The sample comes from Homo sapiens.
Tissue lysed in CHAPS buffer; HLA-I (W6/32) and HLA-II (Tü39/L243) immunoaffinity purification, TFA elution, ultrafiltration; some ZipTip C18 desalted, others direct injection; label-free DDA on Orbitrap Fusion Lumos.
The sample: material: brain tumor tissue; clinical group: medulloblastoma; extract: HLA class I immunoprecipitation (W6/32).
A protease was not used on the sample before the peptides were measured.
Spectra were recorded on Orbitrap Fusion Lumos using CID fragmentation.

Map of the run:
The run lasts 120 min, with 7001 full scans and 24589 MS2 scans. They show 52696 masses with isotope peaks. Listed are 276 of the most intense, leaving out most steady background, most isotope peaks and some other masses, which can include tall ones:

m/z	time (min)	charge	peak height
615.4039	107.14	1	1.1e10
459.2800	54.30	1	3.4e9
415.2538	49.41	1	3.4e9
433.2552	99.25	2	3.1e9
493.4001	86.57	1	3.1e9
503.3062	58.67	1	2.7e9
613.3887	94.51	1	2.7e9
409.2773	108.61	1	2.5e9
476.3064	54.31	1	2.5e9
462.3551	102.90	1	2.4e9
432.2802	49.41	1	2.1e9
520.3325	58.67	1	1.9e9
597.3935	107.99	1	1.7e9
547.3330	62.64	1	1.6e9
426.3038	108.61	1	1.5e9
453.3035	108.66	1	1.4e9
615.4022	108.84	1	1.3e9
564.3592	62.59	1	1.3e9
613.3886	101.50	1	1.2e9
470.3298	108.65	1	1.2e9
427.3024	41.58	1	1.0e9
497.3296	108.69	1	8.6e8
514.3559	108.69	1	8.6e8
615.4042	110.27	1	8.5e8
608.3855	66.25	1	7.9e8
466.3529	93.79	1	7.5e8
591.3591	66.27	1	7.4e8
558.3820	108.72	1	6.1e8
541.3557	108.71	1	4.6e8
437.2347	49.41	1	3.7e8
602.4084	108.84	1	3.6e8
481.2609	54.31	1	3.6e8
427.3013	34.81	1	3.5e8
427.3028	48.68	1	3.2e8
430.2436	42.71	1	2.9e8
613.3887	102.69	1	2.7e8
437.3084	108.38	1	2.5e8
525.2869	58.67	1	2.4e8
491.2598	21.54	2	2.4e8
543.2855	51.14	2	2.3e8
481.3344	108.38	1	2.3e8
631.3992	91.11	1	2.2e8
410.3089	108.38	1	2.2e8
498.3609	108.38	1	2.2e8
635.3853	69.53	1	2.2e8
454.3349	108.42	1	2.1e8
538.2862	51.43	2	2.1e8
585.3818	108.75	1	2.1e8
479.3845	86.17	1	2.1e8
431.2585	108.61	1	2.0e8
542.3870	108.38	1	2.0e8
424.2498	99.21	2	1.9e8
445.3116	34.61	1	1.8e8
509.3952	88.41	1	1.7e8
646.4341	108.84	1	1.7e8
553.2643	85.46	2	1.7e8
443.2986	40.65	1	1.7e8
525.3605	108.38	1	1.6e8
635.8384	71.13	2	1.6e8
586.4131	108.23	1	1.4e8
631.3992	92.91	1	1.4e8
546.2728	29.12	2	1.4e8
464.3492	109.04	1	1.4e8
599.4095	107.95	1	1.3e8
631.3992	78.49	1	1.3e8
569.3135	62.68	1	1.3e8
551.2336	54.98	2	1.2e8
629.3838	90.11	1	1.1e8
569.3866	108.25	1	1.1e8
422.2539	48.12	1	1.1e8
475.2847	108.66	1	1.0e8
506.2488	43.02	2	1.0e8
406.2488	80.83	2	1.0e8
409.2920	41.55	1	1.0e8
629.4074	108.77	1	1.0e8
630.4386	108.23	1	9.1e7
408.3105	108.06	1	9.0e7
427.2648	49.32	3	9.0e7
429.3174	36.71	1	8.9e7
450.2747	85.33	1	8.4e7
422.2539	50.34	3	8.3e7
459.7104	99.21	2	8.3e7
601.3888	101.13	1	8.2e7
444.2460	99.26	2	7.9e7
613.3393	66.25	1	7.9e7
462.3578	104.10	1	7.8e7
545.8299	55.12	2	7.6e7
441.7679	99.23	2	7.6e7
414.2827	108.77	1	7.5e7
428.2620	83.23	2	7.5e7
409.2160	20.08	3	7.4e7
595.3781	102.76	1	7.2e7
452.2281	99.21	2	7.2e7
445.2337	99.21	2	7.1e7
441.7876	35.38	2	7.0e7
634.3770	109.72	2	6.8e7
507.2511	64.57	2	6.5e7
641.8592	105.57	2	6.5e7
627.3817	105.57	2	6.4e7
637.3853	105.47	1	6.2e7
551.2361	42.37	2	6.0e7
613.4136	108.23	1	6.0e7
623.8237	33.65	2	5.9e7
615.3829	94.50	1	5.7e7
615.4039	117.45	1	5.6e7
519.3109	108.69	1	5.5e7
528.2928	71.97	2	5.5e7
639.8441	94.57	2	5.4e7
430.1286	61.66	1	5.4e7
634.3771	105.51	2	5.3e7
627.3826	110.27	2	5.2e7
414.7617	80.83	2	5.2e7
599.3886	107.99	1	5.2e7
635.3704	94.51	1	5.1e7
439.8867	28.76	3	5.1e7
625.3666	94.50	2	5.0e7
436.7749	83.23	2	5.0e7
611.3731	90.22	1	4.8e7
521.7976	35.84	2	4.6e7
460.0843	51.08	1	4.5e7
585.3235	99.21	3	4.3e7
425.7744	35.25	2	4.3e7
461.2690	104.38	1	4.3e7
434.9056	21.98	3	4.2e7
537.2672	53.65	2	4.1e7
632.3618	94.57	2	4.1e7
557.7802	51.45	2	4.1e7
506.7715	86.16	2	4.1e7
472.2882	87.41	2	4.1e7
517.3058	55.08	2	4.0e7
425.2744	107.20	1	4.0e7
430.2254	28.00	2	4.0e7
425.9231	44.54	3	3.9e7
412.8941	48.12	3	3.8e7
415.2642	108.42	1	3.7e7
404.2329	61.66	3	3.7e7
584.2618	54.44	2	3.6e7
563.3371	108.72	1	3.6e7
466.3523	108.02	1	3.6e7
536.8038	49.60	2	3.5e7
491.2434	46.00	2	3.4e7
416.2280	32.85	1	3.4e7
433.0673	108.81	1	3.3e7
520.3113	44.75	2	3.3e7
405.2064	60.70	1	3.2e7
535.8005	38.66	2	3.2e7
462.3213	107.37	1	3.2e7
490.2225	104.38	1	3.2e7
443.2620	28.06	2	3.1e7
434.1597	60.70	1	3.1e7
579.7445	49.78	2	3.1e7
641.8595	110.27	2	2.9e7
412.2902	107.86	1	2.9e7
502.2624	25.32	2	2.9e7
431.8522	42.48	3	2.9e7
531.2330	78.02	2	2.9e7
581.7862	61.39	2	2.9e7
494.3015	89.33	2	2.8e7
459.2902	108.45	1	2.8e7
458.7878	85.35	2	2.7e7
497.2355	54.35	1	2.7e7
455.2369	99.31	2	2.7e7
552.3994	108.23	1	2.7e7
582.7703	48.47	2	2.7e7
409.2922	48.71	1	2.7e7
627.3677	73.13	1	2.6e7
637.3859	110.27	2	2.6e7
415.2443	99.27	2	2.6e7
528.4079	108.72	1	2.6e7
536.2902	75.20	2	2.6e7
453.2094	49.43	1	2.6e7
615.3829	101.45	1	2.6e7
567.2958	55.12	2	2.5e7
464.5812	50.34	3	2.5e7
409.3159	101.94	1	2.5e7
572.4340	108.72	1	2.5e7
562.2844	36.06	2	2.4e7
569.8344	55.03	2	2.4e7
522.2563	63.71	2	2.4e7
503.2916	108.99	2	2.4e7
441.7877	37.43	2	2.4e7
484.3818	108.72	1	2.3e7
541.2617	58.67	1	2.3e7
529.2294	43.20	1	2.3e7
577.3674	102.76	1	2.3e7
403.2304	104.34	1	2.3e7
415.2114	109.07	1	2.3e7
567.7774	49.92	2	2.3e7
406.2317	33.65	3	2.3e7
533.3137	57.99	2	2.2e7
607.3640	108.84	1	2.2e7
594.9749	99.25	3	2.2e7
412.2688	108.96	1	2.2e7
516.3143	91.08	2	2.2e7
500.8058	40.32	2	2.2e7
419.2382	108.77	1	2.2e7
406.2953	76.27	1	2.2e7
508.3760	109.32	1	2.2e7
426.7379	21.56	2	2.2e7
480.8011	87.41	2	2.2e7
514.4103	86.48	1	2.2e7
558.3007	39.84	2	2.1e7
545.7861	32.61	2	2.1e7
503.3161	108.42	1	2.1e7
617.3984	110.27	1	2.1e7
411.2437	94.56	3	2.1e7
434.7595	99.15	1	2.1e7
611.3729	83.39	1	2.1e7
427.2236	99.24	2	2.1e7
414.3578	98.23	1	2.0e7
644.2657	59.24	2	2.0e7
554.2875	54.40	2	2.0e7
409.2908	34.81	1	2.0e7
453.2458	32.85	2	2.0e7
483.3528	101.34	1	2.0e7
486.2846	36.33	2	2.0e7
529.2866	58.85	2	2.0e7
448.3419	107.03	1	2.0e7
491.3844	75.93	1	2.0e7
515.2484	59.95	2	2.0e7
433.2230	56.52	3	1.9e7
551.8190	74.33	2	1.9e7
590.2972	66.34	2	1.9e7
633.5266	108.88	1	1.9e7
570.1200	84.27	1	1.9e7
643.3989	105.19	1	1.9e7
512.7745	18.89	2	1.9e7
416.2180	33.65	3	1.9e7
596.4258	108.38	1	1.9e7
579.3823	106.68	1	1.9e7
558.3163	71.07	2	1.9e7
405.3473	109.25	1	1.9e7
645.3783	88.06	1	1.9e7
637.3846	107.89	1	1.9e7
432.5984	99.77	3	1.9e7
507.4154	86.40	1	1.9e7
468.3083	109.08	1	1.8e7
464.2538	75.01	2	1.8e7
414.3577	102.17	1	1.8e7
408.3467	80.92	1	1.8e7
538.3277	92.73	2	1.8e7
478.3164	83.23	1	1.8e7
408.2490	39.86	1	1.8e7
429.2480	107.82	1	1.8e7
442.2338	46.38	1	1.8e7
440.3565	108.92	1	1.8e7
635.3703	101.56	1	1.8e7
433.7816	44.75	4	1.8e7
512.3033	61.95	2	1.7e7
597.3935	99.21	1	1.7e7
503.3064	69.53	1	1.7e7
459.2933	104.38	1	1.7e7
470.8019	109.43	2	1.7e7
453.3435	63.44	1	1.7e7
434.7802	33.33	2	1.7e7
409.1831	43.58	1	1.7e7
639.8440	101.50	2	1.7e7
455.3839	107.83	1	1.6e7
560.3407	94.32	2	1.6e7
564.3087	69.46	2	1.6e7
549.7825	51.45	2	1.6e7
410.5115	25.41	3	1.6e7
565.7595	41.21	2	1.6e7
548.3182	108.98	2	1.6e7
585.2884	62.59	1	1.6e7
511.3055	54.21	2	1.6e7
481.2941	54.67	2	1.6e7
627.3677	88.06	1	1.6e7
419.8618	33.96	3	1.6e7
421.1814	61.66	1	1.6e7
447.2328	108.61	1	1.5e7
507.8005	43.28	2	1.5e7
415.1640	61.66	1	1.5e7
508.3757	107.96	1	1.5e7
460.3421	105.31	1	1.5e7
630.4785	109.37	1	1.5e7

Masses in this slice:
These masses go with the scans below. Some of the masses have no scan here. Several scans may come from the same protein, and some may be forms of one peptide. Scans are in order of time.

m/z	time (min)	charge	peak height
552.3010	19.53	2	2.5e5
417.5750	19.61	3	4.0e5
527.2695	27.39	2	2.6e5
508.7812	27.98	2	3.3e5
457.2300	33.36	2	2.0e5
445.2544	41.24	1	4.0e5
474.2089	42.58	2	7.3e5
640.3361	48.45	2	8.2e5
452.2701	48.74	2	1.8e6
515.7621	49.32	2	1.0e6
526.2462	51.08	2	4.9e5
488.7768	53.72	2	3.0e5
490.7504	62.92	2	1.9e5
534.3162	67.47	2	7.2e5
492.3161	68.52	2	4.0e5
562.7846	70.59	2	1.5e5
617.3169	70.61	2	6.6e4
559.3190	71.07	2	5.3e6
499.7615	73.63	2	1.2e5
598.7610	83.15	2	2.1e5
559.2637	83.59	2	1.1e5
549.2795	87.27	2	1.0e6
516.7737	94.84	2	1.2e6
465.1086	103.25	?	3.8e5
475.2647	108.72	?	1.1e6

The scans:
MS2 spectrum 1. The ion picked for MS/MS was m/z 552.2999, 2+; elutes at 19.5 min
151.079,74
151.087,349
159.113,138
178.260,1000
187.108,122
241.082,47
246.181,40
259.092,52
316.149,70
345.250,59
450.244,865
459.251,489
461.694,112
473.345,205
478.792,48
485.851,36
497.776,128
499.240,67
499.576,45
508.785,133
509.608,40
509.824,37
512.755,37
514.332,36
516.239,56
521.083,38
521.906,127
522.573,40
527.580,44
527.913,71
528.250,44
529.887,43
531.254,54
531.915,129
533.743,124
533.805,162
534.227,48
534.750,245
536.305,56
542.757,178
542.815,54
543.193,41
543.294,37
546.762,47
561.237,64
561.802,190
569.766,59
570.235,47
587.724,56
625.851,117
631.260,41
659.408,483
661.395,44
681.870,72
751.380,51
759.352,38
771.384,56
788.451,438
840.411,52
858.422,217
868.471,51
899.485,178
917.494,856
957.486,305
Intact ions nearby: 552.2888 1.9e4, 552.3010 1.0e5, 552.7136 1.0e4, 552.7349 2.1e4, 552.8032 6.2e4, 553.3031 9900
Rank 1: SVEEGEKVVK (prob. 99%)
Protein: Peroxisomal multifunctional enzyme type 2 (HSD17B4, P51659)
Labelled peaks:
ion	m/z
y2	246.181
y3	345.250
y4	473.345
y6	659.408
y7	788.451
y8	917.494
y8(2+)	459.251
y9(2+)	508.785
b2	187.108
b3	316.149
b6	631.260
b7	759.352
b8	858.422
b9	957.486
y8-H2O	899.485
y8-H2O(2+)	450.244
b8-H2O	840.411
a2	159.113
precursor-H2O(2+)	543.294
int EE-H2O	241.082
int EE	259.092

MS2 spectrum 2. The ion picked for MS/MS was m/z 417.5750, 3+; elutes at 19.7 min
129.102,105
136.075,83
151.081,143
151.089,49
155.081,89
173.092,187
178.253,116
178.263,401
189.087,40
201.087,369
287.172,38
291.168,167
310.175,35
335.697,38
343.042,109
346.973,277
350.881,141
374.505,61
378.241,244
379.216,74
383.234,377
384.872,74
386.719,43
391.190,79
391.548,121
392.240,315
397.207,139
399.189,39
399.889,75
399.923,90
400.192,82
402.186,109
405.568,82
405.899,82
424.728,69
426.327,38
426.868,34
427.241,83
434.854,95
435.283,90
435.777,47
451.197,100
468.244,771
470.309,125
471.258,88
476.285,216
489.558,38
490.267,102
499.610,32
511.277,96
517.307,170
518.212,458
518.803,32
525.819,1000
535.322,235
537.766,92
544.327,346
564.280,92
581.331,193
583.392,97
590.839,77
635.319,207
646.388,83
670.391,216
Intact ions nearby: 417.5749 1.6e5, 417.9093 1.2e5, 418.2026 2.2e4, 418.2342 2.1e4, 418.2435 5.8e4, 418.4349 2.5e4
Rank 1: AEVKNKIASKY (prob. 99%)
Protein: Calponin-3 (CNN3, Q15417)
Labelled peaks:
ion	m/z
y2	310.175
y3	397.207
y4	468.244
y5	581.331
y5(2+)	291.168
y8(2+)	476.285
y9(2+)	525.819
y9(3+)	350.881
b2	201.087
b6	670.391
b6(2+)	335.697
b7(2+)	392.240
b10(2+)	535.322
y9-NH3(2+)	517.307
b7-H2O(2+)	383.234
a2	173.092
int ASK	287.172
int VKNK	470.309
int EVKN	471.258
imm. Y	136.075

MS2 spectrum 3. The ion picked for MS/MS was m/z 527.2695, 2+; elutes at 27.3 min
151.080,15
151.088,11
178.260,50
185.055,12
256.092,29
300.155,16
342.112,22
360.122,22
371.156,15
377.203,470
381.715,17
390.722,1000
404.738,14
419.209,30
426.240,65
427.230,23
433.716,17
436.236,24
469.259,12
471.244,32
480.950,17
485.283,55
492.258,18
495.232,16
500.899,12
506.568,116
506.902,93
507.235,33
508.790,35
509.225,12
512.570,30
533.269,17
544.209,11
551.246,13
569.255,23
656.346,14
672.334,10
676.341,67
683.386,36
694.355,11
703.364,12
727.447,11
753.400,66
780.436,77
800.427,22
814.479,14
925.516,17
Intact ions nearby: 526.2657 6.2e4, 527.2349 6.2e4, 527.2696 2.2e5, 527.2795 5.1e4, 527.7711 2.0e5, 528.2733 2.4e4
Rank 1: DSAPPTPVNR (prob. 90%)
Protein: Ral GTPase-activating protein subunit beta (RALGAPB, Q86X10)
Labelled peaks:
ion	m/z
y4	485.283
y6	683.386
y7	780.436
y7(2+)	390.722
y8(2+)	426.240
b4	371.156
b6	569.255
y7-H2O(2+)	381.715
b2-H2O	185.055
b3-H2O	256.092
b6-H2O	551.246

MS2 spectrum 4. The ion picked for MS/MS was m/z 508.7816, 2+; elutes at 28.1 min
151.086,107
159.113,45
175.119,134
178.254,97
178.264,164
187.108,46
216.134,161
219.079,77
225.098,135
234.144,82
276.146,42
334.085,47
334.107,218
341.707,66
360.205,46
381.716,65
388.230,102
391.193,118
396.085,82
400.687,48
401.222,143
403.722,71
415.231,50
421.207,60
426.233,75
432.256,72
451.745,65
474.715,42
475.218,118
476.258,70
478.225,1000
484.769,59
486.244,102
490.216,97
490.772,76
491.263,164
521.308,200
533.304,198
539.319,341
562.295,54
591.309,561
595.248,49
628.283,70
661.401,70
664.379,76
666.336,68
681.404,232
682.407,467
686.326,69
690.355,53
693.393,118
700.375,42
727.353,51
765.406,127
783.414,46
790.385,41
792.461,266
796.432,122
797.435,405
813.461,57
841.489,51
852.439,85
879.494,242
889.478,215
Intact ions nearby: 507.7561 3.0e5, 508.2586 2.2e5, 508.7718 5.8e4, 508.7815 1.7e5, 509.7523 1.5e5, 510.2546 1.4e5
Rank 1: HSVFVNVSK (prob. 99%)
Protein: Ribosome maturation protein SBDS (SBDS, Q9Y3A5)
Labelled peaks:
ion	m/z
y2	234.144
y6	693.393
y7	792.461
y8	879.494
b2	225.098
b7	783.414
y2-H2O	216.134
b6-H2O	666.336
b7-H2O	765.406
b8-H2O	852.439
Another precursor seems to contribute: AM[+15.9949]DPPVVNR [z=2] - y1 175.119, b2 219.079, b3 334.107, y3 388.230, y6 681.404, y7 796.432

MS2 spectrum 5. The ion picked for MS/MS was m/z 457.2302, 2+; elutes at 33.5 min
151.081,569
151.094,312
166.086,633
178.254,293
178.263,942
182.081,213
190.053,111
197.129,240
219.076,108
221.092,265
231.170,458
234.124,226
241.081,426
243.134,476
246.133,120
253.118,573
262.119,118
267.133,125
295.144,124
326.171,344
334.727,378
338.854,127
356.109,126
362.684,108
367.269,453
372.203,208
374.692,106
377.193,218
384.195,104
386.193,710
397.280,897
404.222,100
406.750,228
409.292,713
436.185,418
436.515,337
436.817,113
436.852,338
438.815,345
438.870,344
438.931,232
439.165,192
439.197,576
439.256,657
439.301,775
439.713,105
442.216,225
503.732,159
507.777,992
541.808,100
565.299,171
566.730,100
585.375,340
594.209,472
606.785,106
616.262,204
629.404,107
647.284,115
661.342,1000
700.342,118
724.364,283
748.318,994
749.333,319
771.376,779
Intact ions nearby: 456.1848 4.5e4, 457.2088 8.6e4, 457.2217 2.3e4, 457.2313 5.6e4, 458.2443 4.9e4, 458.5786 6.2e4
Rank 1: AAAGRAYSF (prob. 90%)
Protein: Ras-related protein Rab-21 (RAB21, Q9UL25)
Labelled peaks:
ion	m/z
y1	166.086
y2	253.118
y6	700.342
y7	771.376
y7(2+)	386.193
b7	661.342
b8(2+)	374.692

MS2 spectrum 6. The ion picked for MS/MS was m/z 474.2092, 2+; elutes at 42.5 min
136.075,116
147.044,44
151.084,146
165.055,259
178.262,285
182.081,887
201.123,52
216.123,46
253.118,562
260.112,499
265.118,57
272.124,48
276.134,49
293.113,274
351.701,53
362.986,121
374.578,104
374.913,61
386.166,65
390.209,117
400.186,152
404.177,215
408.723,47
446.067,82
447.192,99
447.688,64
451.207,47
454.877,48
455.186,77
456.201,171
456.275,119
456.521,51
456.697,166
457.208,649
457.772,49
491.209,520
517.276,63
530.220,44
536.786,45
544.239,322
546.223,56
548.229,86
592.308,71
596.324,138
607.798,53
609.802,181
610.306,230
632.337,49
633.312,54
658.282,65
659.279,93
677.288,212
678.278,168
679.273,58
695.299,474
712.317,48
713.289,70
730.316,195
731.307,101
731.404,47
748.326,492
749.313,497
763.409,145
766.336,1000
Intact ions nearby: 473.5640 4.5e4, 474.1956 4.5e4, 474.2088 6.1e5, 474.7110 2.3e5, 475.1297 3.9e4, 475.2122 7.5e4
Rank 1: STTNSGFAY (prob. 99%)
Protein: Nuclear pore complex protein Nup98-Nup96 (NUP98, P52948)
Labelled peaks:
ion	m/z
y1	182.081
y2	253.118
y3	400.186
y4	457.208
y5	544.239
y6	658.282
b4	404.177
b5	491.209
b6	548.229
b7	695.299
b8	766.336
b3-H2O	272.124
b4-H2O	386.166
b6-H2O	530.220
b7-H2O	677.288
b7-NH3	678.278
b8-H2O	748.326
b8-NH3	749.313
int GFA	276.134
imm. Y	136.075

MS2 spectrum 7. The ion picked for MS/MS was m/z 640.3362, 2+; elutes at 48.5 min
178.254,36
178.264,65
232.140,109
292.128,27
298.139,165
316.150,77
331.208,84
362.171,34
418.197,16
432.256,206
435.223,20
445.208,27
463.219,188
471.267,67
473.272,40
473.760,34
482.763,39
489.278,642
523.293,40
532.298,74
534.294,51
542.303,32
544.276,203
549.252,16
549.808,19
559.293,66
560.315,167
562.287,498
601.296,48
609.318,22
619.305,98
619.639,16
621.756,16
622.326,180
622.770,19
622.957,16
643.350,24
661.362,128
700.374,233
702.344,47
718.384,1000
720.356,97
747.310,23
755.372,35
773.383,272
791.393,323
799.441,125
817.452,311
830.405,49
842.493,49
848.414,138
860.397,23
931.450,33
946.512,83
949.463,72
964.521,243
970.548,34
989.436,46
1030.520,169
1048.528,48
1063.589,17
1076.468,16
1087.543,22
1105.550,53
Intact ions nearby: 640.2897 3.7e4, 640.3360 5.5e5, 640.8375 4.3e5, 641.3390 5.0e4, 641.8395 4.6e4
Rank 1: DTVFVGTAGTVGR (prob. 99%)
Protein: Testis-specific Y-encoded-like protein 5 (TSPYL5, Q86VY4)
Labelled peaks:
ion	m/z
y2	232.140
y3	331.208
y4	432.256
y5	489.278
y6	560.315
y7	661.362
y8	718.384
y9	817.452
y10	964.521
y10(2+)	482.763
y11	1063.589
y11(2+)	532.298
b3	316.150
b4	463.219
b5	562.287
b6	619.305
b7	720.356
b8	791.393
b9	848.414
b10	949.463
b11	1048.528
b12	1105.550
y5-H2O	471.267
y6-H2O	542.303
y7-H2O	643.350
y8-H2O	700.374
y9-H2O	799.441
y10-H2O	946.512
y10-H2O(2+)	473.760
y11-H2O(2+)	523.293
b3-H2O	298.139
b4-H2O	445.208
b5-H2O	544.276
b6-H2O	601.296
b7-H2O	702.344
b8-H2O	773.383
b9-H2O	830.405
b10-H2O	931.450
b11-H2O	1030.520
b12-H2O	1087.543
a4	435.223
a5	534.294

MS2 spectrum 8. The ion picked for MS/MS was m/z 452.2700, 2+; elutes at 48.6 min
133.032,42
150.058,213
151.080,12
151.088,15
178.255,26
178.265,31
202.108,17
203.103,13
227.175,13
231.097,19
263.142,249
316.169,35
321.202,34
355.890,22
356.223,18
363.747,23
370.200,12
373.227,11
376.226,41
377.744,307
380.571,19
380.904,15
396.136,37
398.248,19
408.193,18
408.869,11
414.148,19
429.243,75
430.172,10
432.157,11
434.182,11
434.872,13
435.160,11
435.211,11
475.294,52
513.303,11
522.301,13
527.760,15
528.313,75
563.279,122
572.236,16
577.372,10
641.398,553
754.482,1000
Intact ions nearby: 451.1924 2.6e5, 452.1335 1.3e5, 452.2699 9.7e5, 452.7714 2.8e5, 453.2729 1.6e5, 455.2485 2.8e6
Rank 1: KGSGVVIIM (prob. 98%)
Protein: Peroxisomal multifunctional enzyme type 2 (HSD17B4, P51659)
Labelled peaks:
ion	m/z
y1	150.058
y2	263.142
y3	376.226
y4	475.294
b5	429.243
b6	528.313
b7	641.398
b7(2+)	321.202
b8	754.482
b8(2+)	377.744
int II	227.175

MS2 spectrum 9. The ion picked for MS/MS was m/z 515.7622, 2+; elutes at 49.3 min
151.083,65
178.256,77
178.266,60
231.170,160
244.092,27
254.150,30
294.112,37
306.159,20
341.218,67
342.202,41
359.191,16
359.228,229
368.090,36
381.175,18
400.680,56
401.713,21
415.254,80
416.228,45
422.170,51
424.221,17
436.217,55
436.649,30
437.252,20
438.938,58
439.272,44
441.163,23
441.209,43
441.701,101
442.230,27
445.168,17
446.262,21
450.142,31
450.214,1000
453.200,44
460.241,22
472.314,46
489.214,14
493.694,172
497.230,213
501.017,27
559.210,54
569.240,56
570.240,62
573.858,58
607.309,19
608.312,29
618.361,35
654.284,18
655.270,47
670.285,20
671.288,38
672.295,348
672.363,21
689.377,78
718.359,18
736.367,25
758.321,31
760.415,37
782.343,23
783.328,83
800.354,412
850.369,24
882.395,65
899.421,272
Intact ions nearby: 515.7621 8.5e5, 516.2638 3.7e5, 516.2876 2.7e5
Rank 1: NENSNIQVL (prob. 99%)
Protein: Pre-mRNA 3'-end-processing factor FIP1 (FIP1L1, Q6UN15)
Labelled peaks:
ion	m/z
y2	231.170
y3	359.228
y4	472.314
b2	244.092
b4	445.168
b5	559.210
b6	672.295
b7	800.354
b8	899.421
y3-H2O	341.218
y3-NH3	342.202
b6-H2O	654.284
b6-NH3	655.270
b7-H2O	782.343
b7-NH3	783.328
b8-NH3	882.395
Another precursor seems to contribute: ASLSTFQQM[+15.9949] [z=2] - y2 294.112, b4 359.191, y3 422.170, b5 460.241, y4 569.240, b6 607.309, y5 670.285

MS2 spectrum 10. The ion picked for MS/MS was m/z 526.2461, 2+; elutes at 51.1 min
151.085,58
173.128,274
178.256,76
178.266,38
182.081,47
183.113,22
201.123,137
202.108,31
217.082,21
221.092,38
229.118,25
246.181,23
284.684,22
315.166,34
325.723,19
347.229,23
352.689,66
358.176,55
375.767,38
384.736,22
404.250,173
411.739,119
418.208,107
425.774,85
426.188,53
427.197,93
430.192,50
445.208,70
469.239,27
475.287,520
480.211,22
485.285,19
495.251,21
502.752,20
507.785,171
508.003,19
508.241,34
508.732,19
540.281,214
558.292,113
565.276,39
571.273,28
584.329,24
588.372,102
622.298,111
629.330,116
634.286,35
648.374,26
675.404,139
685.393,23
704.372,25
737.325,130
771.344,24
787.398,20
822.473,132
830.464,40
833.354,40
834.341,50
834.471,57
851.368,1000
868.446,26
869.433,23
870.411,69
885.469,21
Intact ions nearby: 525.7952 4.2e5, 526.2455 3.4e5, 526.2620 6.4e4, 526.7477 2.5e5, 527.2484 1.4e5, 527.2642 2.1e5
Rank 1: SINDGFHVY (prob. 99%)
Protein: Activin receptor type-1 (ACVR1, Q04771)
Labelled peaks:
ion	m/z
y1	182.081
y3	418.208
y4	565.276
y5	622.298
y6	737.325
y7	851.368
y7(2+)	426.188
b2	201.123
b3	315.166
b4	430.192
b6	634.286
b7	771.344
b8	870.411
y7-H2O	833.354
y7-NH3	834.341
b2-H2O	183.113
b8-NH3(2+)	427.197
a2	173.128
Another precursor seems to contribute: EVFSIAGTVK [z=2] - b2 229.118, y2 246.181, y3 347.229, y4 404.250, y5 475.287, y6 588.372, y7 675.404, y8 822.473

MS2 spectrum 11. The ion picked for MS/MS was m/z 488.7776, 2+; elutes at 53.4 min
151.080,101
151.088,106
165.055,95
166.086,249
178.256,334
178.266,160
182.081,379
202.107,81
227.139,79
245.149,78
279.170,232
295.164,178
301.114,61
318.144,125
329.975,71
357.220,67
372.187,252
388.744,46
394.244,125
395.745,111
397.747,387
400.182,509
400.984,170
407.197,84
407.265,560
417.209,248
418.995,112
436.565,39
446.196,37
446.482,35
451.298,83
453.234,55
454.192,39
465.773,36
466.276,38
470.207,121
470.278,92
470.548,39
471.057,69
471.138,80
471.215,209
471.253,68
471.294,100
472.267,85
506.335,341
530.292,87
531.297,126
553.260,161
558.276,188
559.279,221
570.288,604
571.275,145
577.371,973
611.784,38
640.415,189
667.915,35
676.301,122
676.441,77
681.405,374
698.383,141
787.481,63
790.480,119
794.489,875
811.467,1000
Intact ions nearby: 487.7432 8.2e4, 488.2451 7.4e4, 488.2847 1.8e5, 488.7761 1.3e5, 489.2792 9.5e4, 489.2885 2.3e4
Rank 1: GENVAVKIF (prob. 99%)
Protein: Activin receptor type-1 (ACVR1, Q04771)
Labelled peaks:
ion	m/z
y1	166.086
y2	279.170
y3	407.265
y4	506.335
y5	577.371
y6	676.441
y7	790.480
y7(2+)	395.745
b3	301.114
b4	400.182
b5	471.215
b6	570.288
b7	698.383
b8	811.467
b5-NH3	454.192
b6-NH3	553.260
a4	372.187

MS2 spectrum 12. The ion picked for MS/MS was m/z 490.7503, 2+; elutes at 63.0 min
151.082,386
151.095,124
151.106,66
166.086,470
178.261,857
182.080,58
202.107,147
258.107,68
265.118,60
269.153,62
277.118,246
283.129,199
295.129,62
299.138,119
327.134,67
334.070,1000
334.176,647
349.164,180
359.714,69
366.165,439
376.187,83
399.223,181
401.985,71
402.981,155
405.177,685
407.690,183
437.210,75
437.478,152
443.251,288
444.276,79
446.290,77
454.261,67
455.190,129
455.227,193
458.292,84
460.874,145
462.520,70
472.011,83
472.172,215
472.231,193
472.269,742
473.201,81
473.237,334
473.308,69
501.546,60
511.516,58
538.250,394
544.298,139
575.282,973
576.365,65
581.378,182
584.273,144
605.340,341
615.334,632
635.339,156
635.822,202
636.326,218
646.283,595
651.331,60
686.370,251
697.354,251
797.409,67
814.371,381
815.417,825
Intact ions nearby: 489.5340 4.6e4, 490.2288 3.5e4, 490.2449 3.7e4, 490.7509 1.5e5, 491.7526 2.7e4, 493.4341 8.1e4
Rank 1: TEVITAAEF (prob. 99%)
Protein: Serine/threonine-protein phosphatase 2A 55 kDa regulatory subunit B alpha isoform (PPP2R2A, P63151) (or a close relative)
Labelled peaks:
ion	m/z
y1	166.086
y2	295.129
y3	366.165
y5	538.250
y6	651.331
b4	443.251
b5	544.298
b6	615.334
b7	686.370
b8	815.417
y2-H2O	277.118
b8-H2O	797.409
Another precursor seems to contribute: QEFPGSPAF [z=2] - b2 258.107, y3 334.176, b3 405.177, y6 575.282, b6 646.283, b8 814.371

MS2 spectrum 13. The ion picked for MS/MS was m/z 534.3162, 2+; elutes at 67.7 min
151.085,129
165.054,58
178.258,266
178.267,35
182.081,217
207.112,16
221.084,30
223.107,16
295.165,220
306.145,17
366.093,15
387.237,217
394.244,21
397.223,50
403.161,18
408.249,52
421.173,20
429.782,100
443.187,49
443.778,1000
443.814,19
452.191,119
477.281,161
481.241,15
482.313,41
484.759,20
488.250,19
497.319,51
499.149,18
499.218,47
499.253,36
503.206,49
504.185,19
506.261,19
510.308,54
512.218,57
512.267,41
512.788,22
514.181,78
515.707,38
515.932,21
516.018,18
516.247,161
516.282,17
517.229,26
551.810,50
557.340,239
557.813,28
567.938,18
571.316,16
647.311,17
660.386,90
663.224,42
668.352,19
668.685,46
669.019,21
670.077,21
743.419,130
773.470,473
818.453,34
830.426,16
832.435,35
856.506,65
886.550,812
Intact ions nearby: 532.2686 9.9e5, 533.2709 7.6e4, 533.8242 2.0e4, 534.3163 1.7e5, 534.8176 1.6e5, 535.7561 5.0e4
Rank 1: RVGALYLLY (prob. 98%)
Protein: snRNA-activating protein complex subunit 1 (SNAPC1, Q16533)
Labelled peaks:
ion	m/z
y1	182.081
y2	295.165
y3	408.249
y4	571.316
b5	497.319
b6	660.386
b7	773.470
b7(2+)	387.237
b8	886.550
b8(2+)	443.778

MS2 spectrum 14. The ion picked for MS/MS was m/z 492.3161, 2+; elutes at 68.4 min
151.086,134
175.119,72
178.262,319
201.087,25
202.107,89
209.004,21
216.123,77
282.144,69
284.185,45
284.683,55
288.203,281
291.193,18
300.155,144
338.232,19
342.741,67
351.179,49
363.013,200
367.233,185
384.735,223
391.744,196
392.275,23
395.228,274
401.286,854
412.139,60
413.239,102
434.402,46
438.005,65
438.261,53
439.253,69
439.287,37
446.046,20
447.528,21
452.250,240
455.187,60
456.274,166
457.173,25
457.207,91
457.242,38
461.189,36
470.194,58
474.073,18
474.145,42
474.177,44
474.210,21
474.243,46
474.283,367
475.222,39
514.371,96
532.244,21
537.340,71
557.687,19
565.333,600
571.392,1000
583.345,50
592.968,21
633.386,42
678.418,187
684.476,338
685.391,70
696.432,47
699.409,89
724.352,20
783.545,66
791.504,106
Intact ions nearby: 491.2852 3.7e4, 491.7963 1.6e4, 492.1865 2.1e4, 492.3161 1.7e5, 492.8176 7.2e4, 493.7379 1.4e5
Rank 1: AEVLGLILR (prob. 75%); EAVLGLILR (prob. 25%)
Two adjacent residues could be the other way round.
Protein: DNA-dependent protein kinase catalytic subunit (PRKDC, P78527), if the peptide is right
Labelled peaks, assuming the first:
ion	m/z
y1	175.119
y2	288.203
y3	401.286
y4	514.371
y5	571.392
y6	684.476
y6(2+)	342.741
y7	783.545
y7(2+)	392.275
b2	201.087
b3	300.155
b4	413.239
b6	583.345
b7	696.432
b3-H2O	282.144
b4-H2O	395.228
b5-H2O	452.250
b6-H2O	565.333
b7-H2O	678.418
b8-H2O	791.504

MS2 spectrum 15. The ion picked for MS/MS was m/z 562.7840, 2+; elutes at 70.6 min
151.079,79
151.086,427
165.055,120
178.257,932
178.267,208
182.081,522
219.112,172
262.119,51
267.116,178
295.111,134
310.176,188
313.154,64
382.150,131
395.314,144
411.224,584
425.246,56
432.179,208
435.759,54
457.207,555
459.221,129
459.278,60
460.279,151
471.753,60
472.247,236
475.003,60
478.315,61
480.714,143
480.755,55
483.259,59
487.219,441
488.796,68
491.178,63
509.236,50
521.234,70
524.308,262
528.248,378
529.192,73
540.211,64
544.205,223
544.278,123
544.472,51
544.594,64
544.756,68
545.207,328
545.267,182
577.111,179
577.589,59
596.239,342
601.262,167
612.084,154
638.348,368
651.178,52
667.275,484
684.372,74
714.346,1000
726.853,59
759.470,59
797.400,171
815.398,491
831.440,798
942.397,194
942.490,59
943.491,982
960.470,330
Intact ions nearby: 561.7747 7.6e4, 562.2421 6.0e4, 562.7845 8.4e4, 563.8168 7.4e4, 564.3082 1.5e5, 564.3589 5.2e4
Rank 1: [-17.0265]-QEFVNITKY (prob. 99%)
Protein: Microtubule-associated protein 1B (MAP1B, P46821)
Labelled peaks:
ion	m/z
y1	182.081
y2	310.176
y3	411.224
y4	524.308
y5	638.348
b4	487.219
b5	601.262
b6	714.346
b7	815.398
b8	943.491
b8(2+)	472.247
a4	459.221
Another precursor seems to contribute: GLM[+15.9949]DYAFQY [z=2] - y3 457.207, y4 528.248, b5 596.239, b6 667.275, b8 942.397

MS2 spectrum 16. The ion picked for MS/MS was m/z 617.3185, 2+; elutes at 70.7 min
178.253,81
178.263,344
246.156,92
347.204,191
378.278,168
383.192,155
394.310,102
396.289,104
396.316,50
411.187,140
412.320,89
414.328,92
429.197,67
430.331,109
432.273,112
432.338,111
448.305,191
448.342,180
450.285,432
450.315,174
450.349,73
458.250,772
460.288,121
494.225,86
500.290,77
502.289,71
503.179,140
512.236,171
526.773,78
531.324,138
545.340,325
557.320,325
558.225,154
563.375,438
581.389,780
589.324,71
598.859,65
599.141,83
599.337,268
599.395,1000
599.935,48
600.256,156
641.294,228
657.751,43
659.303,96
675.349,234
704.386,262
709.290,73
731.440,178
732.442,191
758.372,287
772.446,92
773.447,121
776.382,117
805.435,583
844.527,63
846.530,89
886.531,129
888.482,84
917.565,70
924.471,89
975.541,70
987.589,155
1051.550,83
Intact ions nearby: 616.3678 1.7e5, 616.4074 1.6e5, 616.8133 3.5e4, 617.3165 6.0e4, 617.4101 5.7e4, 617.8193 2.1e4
Rank 1: EEGITFVPRW (prob. 99%)
Protein: SEC14-like protein 1 (SEC14L1, Q92503)
Labelled peaks:
ion	m/z
y3	458.250
y4	557.320
y5	704.386
y6	805.435
y8	975.541
b4	429.197
b7	776.382
b4-H2O	411.187
b5-H2O	512.236
b6-H2O	659.303
b7-H2O	758.372

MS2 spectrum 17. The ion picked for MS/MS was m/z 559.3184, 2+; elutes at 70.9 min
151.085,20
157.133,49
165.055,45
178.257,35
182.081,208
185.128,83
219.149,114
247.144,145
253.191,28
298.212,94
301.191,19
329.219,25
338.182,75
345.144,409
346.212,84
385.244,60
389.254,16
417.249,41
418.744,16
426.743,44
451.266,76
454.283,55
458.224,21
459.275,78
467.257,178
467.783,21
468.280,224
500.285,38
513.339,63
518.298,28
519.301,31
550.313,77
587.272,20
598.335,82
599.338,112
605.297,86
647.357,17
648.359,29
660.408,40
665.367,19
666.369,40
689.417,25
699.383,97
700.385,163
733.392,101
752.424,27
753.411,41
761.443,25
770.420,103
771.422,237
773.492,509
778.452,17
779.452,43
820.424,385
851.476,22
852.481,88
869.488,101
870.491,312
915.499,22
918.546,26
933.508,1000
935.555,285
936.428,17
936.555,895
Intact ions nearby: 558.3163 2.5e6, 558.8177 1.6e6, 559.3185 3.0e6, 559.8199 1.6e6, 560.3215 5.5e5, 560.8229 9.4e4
Rank 1: AILSKFLYY (prob. 99%)
Protein: Erythroid differentiation-related factor 1 (EDRF1, Q3B7T1)
Labelled peaks:
ion	m/z
y1	182.081
y2	345.144
y3	458.224
y4	605.297
y5	733.392
y6	820.424
y7	933.508
y7(2+)	467.257
b2	185.128
b3	298.212
b4	385.244
b5	513.339
b6	660.408
b7	773.492
b8	936.555
y7-H2O	915.499
b8-H2O	918.546
a2	157.133
precursor-H2O(2+)	550.313
int LSK	329.219
int KFL	389.254
Another precursor seems to contribute: VFVATFLRY [z=2] - b2 247.144, y2 338.182, b3 346.212, b4 417.249, y3 451.266, b5 518.298, y4 598.335, b6 665.367, y5 699.383, y6 770.420, b7 778.452, y7 869.488

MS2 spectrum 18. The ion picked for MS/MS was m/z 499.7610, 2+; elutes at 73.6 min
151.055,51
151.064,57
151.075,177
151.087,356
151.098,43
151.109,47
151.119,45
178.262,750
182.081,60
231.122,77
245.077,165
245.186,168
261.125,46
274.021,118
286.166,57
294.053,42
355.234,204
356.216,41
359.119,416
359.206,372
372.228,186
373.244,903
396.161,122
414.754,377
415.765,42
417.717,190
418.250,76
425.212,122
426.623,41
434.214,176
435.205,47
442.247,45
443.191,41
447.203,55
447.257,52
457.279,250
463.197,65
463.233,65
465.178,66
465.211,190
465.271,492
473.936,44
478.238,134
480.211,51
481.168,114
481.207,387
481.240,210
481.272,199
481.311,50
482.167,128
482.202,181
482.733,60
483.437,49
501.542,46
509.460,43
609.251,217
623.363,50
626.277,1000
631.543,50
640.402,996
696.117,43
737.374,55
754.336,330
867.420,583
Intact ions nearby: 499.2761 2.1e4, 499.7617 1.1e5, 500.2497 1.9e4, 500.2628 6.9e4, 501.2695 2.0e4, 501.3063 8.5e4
Rank 1: DENPGLQLI (prob. 99%)
Protein: DNA-dependent protein kinase catalytic subunit (PRKDC, P78527)
Labelled peaks:
ion	m/z
y2	245.186
y3	373.244
y6	640.402
b2	245.077
b3	359.119
b6	626.277
b7	754.336
b8	867.420
y3-H2O	355.234
y3-NH3	356.216
b6-NH3	609.251

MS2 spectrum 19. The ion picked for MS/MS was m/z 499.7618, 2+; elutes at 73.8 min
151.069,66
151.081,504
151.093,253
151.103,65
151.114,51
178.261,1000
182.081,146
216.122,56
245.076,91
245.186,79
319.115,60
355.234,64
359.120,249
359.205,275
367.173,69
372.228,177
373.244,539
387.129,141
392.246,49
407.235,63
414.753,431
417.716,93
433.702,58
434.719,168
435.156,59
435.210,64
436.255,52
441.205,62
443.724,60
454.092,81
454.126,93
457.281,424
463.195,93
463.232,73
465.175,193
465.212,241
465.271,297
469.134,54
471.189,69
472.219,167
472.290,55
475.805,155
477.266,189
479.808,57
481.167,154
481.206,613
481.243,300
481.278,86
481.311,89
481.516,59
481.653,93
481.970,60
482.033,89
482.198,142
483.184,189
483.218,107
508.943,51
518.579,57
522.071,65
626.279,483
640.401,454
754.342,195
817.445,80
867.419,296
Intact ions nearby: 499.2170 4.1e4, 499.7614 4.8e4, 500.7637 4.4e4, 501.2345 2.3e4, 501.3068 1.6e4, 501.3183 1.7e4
The same precursor as scan 18 and at about the same time. Shared peaks include scan 18's b2, b3, b6, b7, b8, y2, y3 and y6.
Rank 1: DENPGLQLI (prob. 99%)
Protein: DNA-dependent protein kinase catalytic subunit (PRKDC, P78527)
Labelled peaks:
ion	m/z
y2	245.186
y3	373.244
y6	640.401
b2	245.076
b3	359.120
b6	626.279
b7	754.342
b8	867.419
y3-H2O	355.234

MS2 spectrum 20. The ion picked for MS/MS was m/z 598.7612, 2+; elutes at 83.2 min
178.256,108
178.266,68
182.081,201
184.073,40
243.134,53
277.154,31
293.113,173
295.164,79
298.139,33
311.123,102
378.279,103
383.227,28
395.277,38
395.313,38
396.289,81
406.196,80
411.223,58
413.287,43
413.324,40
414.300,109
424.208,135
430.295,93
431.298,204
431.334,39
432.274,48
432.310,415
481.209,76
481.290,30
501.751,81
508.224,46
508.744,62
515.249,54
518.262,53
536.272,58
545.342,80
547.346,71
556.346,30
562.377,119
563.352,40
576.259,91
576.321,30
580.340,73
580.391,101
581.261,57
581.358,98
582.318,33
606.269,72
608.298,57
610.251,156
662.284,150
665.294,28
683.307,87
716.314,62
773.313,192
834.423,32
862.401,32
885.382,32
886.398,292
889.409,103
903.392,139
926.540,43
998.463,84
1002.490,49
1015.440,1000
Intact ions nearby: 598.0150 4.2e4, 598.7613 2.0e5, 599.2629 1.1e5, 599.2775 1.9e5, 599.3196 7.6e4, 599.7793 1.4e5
Rank 1: FFGEEYLEY (prob. 99%)
Protein: Protein-S-isoprenylcysteine O-methyltransferase (ICMT, O60725)
Labelled peaks:
ion	m/z
y1	182.081
y2	311.123
y3	424.208
y5	716.314
b4	481.209
b5	610.251
b6	773.313
b7	886.398
b8	1015.440
y2-H2O	293.113
y3-H2O	406.196
Another precursor seems to contribute: SFTSIM[+15.9949]GYLY [z=2] - y2 295.164, y4 515.249, b5 536.272, y5 662.284, b6 683.307, y7 862.401, b8 903.392

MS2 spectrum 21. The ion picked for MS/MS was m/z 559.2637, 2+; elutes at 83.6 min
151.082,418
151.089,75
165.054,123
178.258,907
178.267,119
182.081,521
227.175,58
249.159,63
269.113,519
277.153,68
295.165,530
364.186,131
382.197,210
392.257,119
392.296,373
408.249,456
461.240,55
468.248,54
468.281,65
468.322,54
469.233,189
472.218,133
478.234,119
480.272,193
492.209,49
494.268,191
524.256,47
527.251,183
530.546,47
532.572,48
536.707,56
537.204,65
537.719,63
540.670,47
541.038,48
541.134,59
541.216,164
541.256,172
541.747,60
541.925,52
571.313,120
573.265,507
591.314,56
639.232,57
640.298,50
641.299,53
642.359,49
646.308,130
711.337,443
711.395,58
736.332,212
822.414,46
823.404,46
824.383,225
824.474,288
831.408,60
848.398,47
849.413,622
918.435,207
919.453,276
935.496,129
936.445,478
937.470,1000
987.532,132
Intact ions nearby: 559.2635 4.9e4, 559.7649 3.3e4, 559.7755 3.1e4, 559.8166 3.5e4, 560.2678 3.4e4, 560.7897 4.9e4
Rank 1: LGWDTYLSY (prob. 99%)
Protein: Mpv17-like protein 2 (MPV17L2, Q567V2)
Labelled peaks:
ion	m/z
y1	182.081
y2	269.113
y3	382.197
y5	646.308
b4	472.218
b5	573.265
b6	736.332
b7	849.413
b8	936.445
y3-H2O	364.186
y4-H2O	527.251
b7-H2O	831.408
b8-H2O	918.435

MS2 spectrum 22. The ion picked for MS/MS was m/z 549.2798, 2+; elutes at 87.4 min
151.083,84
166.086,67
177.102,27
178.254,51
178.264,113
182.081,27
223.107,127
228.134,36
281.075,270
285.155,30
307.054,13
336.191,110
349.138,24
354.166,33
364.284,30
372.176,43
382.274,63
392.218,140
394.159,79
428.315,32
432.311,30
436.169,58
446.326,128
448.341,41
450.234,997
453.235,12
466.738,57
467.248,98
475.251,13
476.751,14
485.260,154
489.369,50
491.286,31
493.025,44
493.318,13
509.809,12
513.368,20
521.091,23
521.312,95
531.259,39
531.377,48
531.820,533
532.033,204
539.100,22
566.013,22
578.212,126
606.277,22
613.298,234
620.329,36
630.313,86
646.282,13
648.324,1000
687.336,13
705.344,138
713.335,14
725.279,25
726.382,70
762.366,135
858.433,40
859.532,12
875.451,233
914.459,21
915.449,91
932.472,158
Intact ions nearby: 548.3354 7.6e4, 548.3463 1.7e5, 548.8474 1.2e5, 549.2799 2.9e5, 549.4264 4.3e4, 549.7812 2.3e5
Rank 1: EEILYNLGF (prob. 99%)
Protein: Protein ITPRID2 (ITPRID2, P28290)
Labelled peaks:
ion	m/z
y1	166.086
y2	223.107
y3	336.191
y4	450.234
y5	613.298
y6	726.382
b3	372.176
b4	485.260
b5	648.324
b6	762.366
b7	875.451
b8	932.472
b3-H2O	354.166
b4-H2O	467.248
b5-H2O	630.313
b8-H2O	914.459
b8-NH3	915.449
a5	620.329
int NL	228.134
int NLG	285.155

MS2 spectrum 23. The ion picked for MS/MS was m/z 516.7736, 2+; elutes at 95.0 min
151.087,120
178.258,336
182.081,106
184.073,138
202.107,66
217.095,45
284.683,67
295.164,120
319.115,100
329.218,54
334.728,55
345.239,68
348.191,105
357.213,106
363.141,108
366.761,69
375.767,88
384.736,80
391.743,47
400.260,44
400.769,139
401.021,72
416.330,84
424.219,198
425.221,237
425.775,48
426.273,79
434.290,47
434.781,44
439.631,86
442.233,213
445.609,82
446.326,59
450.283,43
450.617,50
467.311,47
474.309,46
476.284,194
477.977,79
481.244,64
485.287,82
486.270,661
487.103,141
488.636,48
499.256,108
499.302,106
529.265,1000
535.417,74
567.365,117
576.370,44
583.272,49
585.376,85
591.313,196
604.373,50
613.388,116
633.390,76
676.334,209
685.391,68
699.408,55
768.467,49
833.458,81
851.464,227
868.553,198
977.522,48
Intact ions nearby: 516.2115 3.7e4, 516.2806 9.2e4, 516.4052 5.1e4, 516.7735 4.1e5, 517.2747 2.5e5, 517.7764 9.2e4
Rank 1: ATALFSFLY (prob. 98%)
Protein: E3 ubiquitin-protein ligase HUWE1 (HUWE1, Q7Z6Z7)
Labelled peaks:
ion	m/z
y1	182.081
y2	295.164
y3	442.233
y4	529.265
y5	676.334
b4	357.213
b6	591.313
b8	851.464
b5-H2O	486.270
b8-H2O	833.458
a4	329.218
int LFS	348.191

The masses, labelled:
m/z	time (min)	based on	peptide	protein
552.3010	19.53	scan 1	SVEEGEKVVK	HSD17B4
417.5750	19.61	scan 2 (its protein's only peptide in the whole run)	AEVKNKIASKY	CNN3 (rests on one peptide)
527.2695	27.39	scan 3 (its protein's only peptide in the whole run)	DSAPPTPVNR	RALGAPB (rests on one peptide)
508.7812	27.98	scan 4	HSVFVNVSK	SBDS
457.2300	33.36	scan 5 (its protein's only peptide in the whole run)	AAAGRAYSF	RAB21 (rests on one peptide)
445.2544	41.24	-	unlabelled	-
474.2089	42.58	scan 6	STTNSGFAY	NUP98
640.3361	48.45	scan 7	DTVFVGTAGTVGR	TSPYL5
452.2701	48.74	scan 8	KGSGVVIIM	HSD17B4
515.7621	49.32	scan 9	NENSNIQVL	FIP1L1
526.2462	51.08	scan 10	SINDGFHVY	ACVR1
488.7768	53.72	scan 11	GENVAVKIF	ACVR1
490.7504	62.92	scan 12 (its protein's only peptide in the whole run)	TEVITAAEF	PPP2R2A (or a close relative) (rests on one peptide)
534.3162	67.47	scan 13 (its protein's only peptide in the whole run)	RVGALYLLY	SNAPC1 (rests on one peptide)
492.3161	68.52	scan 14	AEVLGLILR (uncertain)	PRKDC, if the peptide is right
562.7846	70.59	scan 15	[-17.0265]-QEFVNITKY	MAP1B
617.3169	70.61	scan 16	EEGITFVPRW	SEC14L1
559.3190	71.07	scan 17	AILSKFLYY	EDRF1
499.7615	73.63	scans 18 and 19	DENPGLQLI	PRKDC
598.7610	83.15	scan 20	FFGEEYLEY	ICMT
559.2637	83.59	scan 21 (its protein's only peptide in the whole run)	LGWDTYLSY	MPV17L2 (rests on one peptide)
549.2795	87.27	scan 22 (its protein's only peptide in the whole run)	EEILYNLGF	ITPRID2 (rests on one peptide)
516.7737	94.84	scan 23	ATALFSFLY	HUWE1
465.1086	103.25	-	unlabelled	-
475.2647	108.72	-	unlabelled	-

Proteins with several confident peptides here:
- Scans 1 and 8: 2 peptides of Peroxisomal multifunctional enzyme type 2 (HSD17B4, P51659). These scans cover residues 75-84 and 435-443 of its 736 residues.
- Scans 10 and 11: 2 peptides of Activin receptor type-1 (ACVR1, Q04771). These scans cover residues 58-66 and 229-237 of its 509 residues.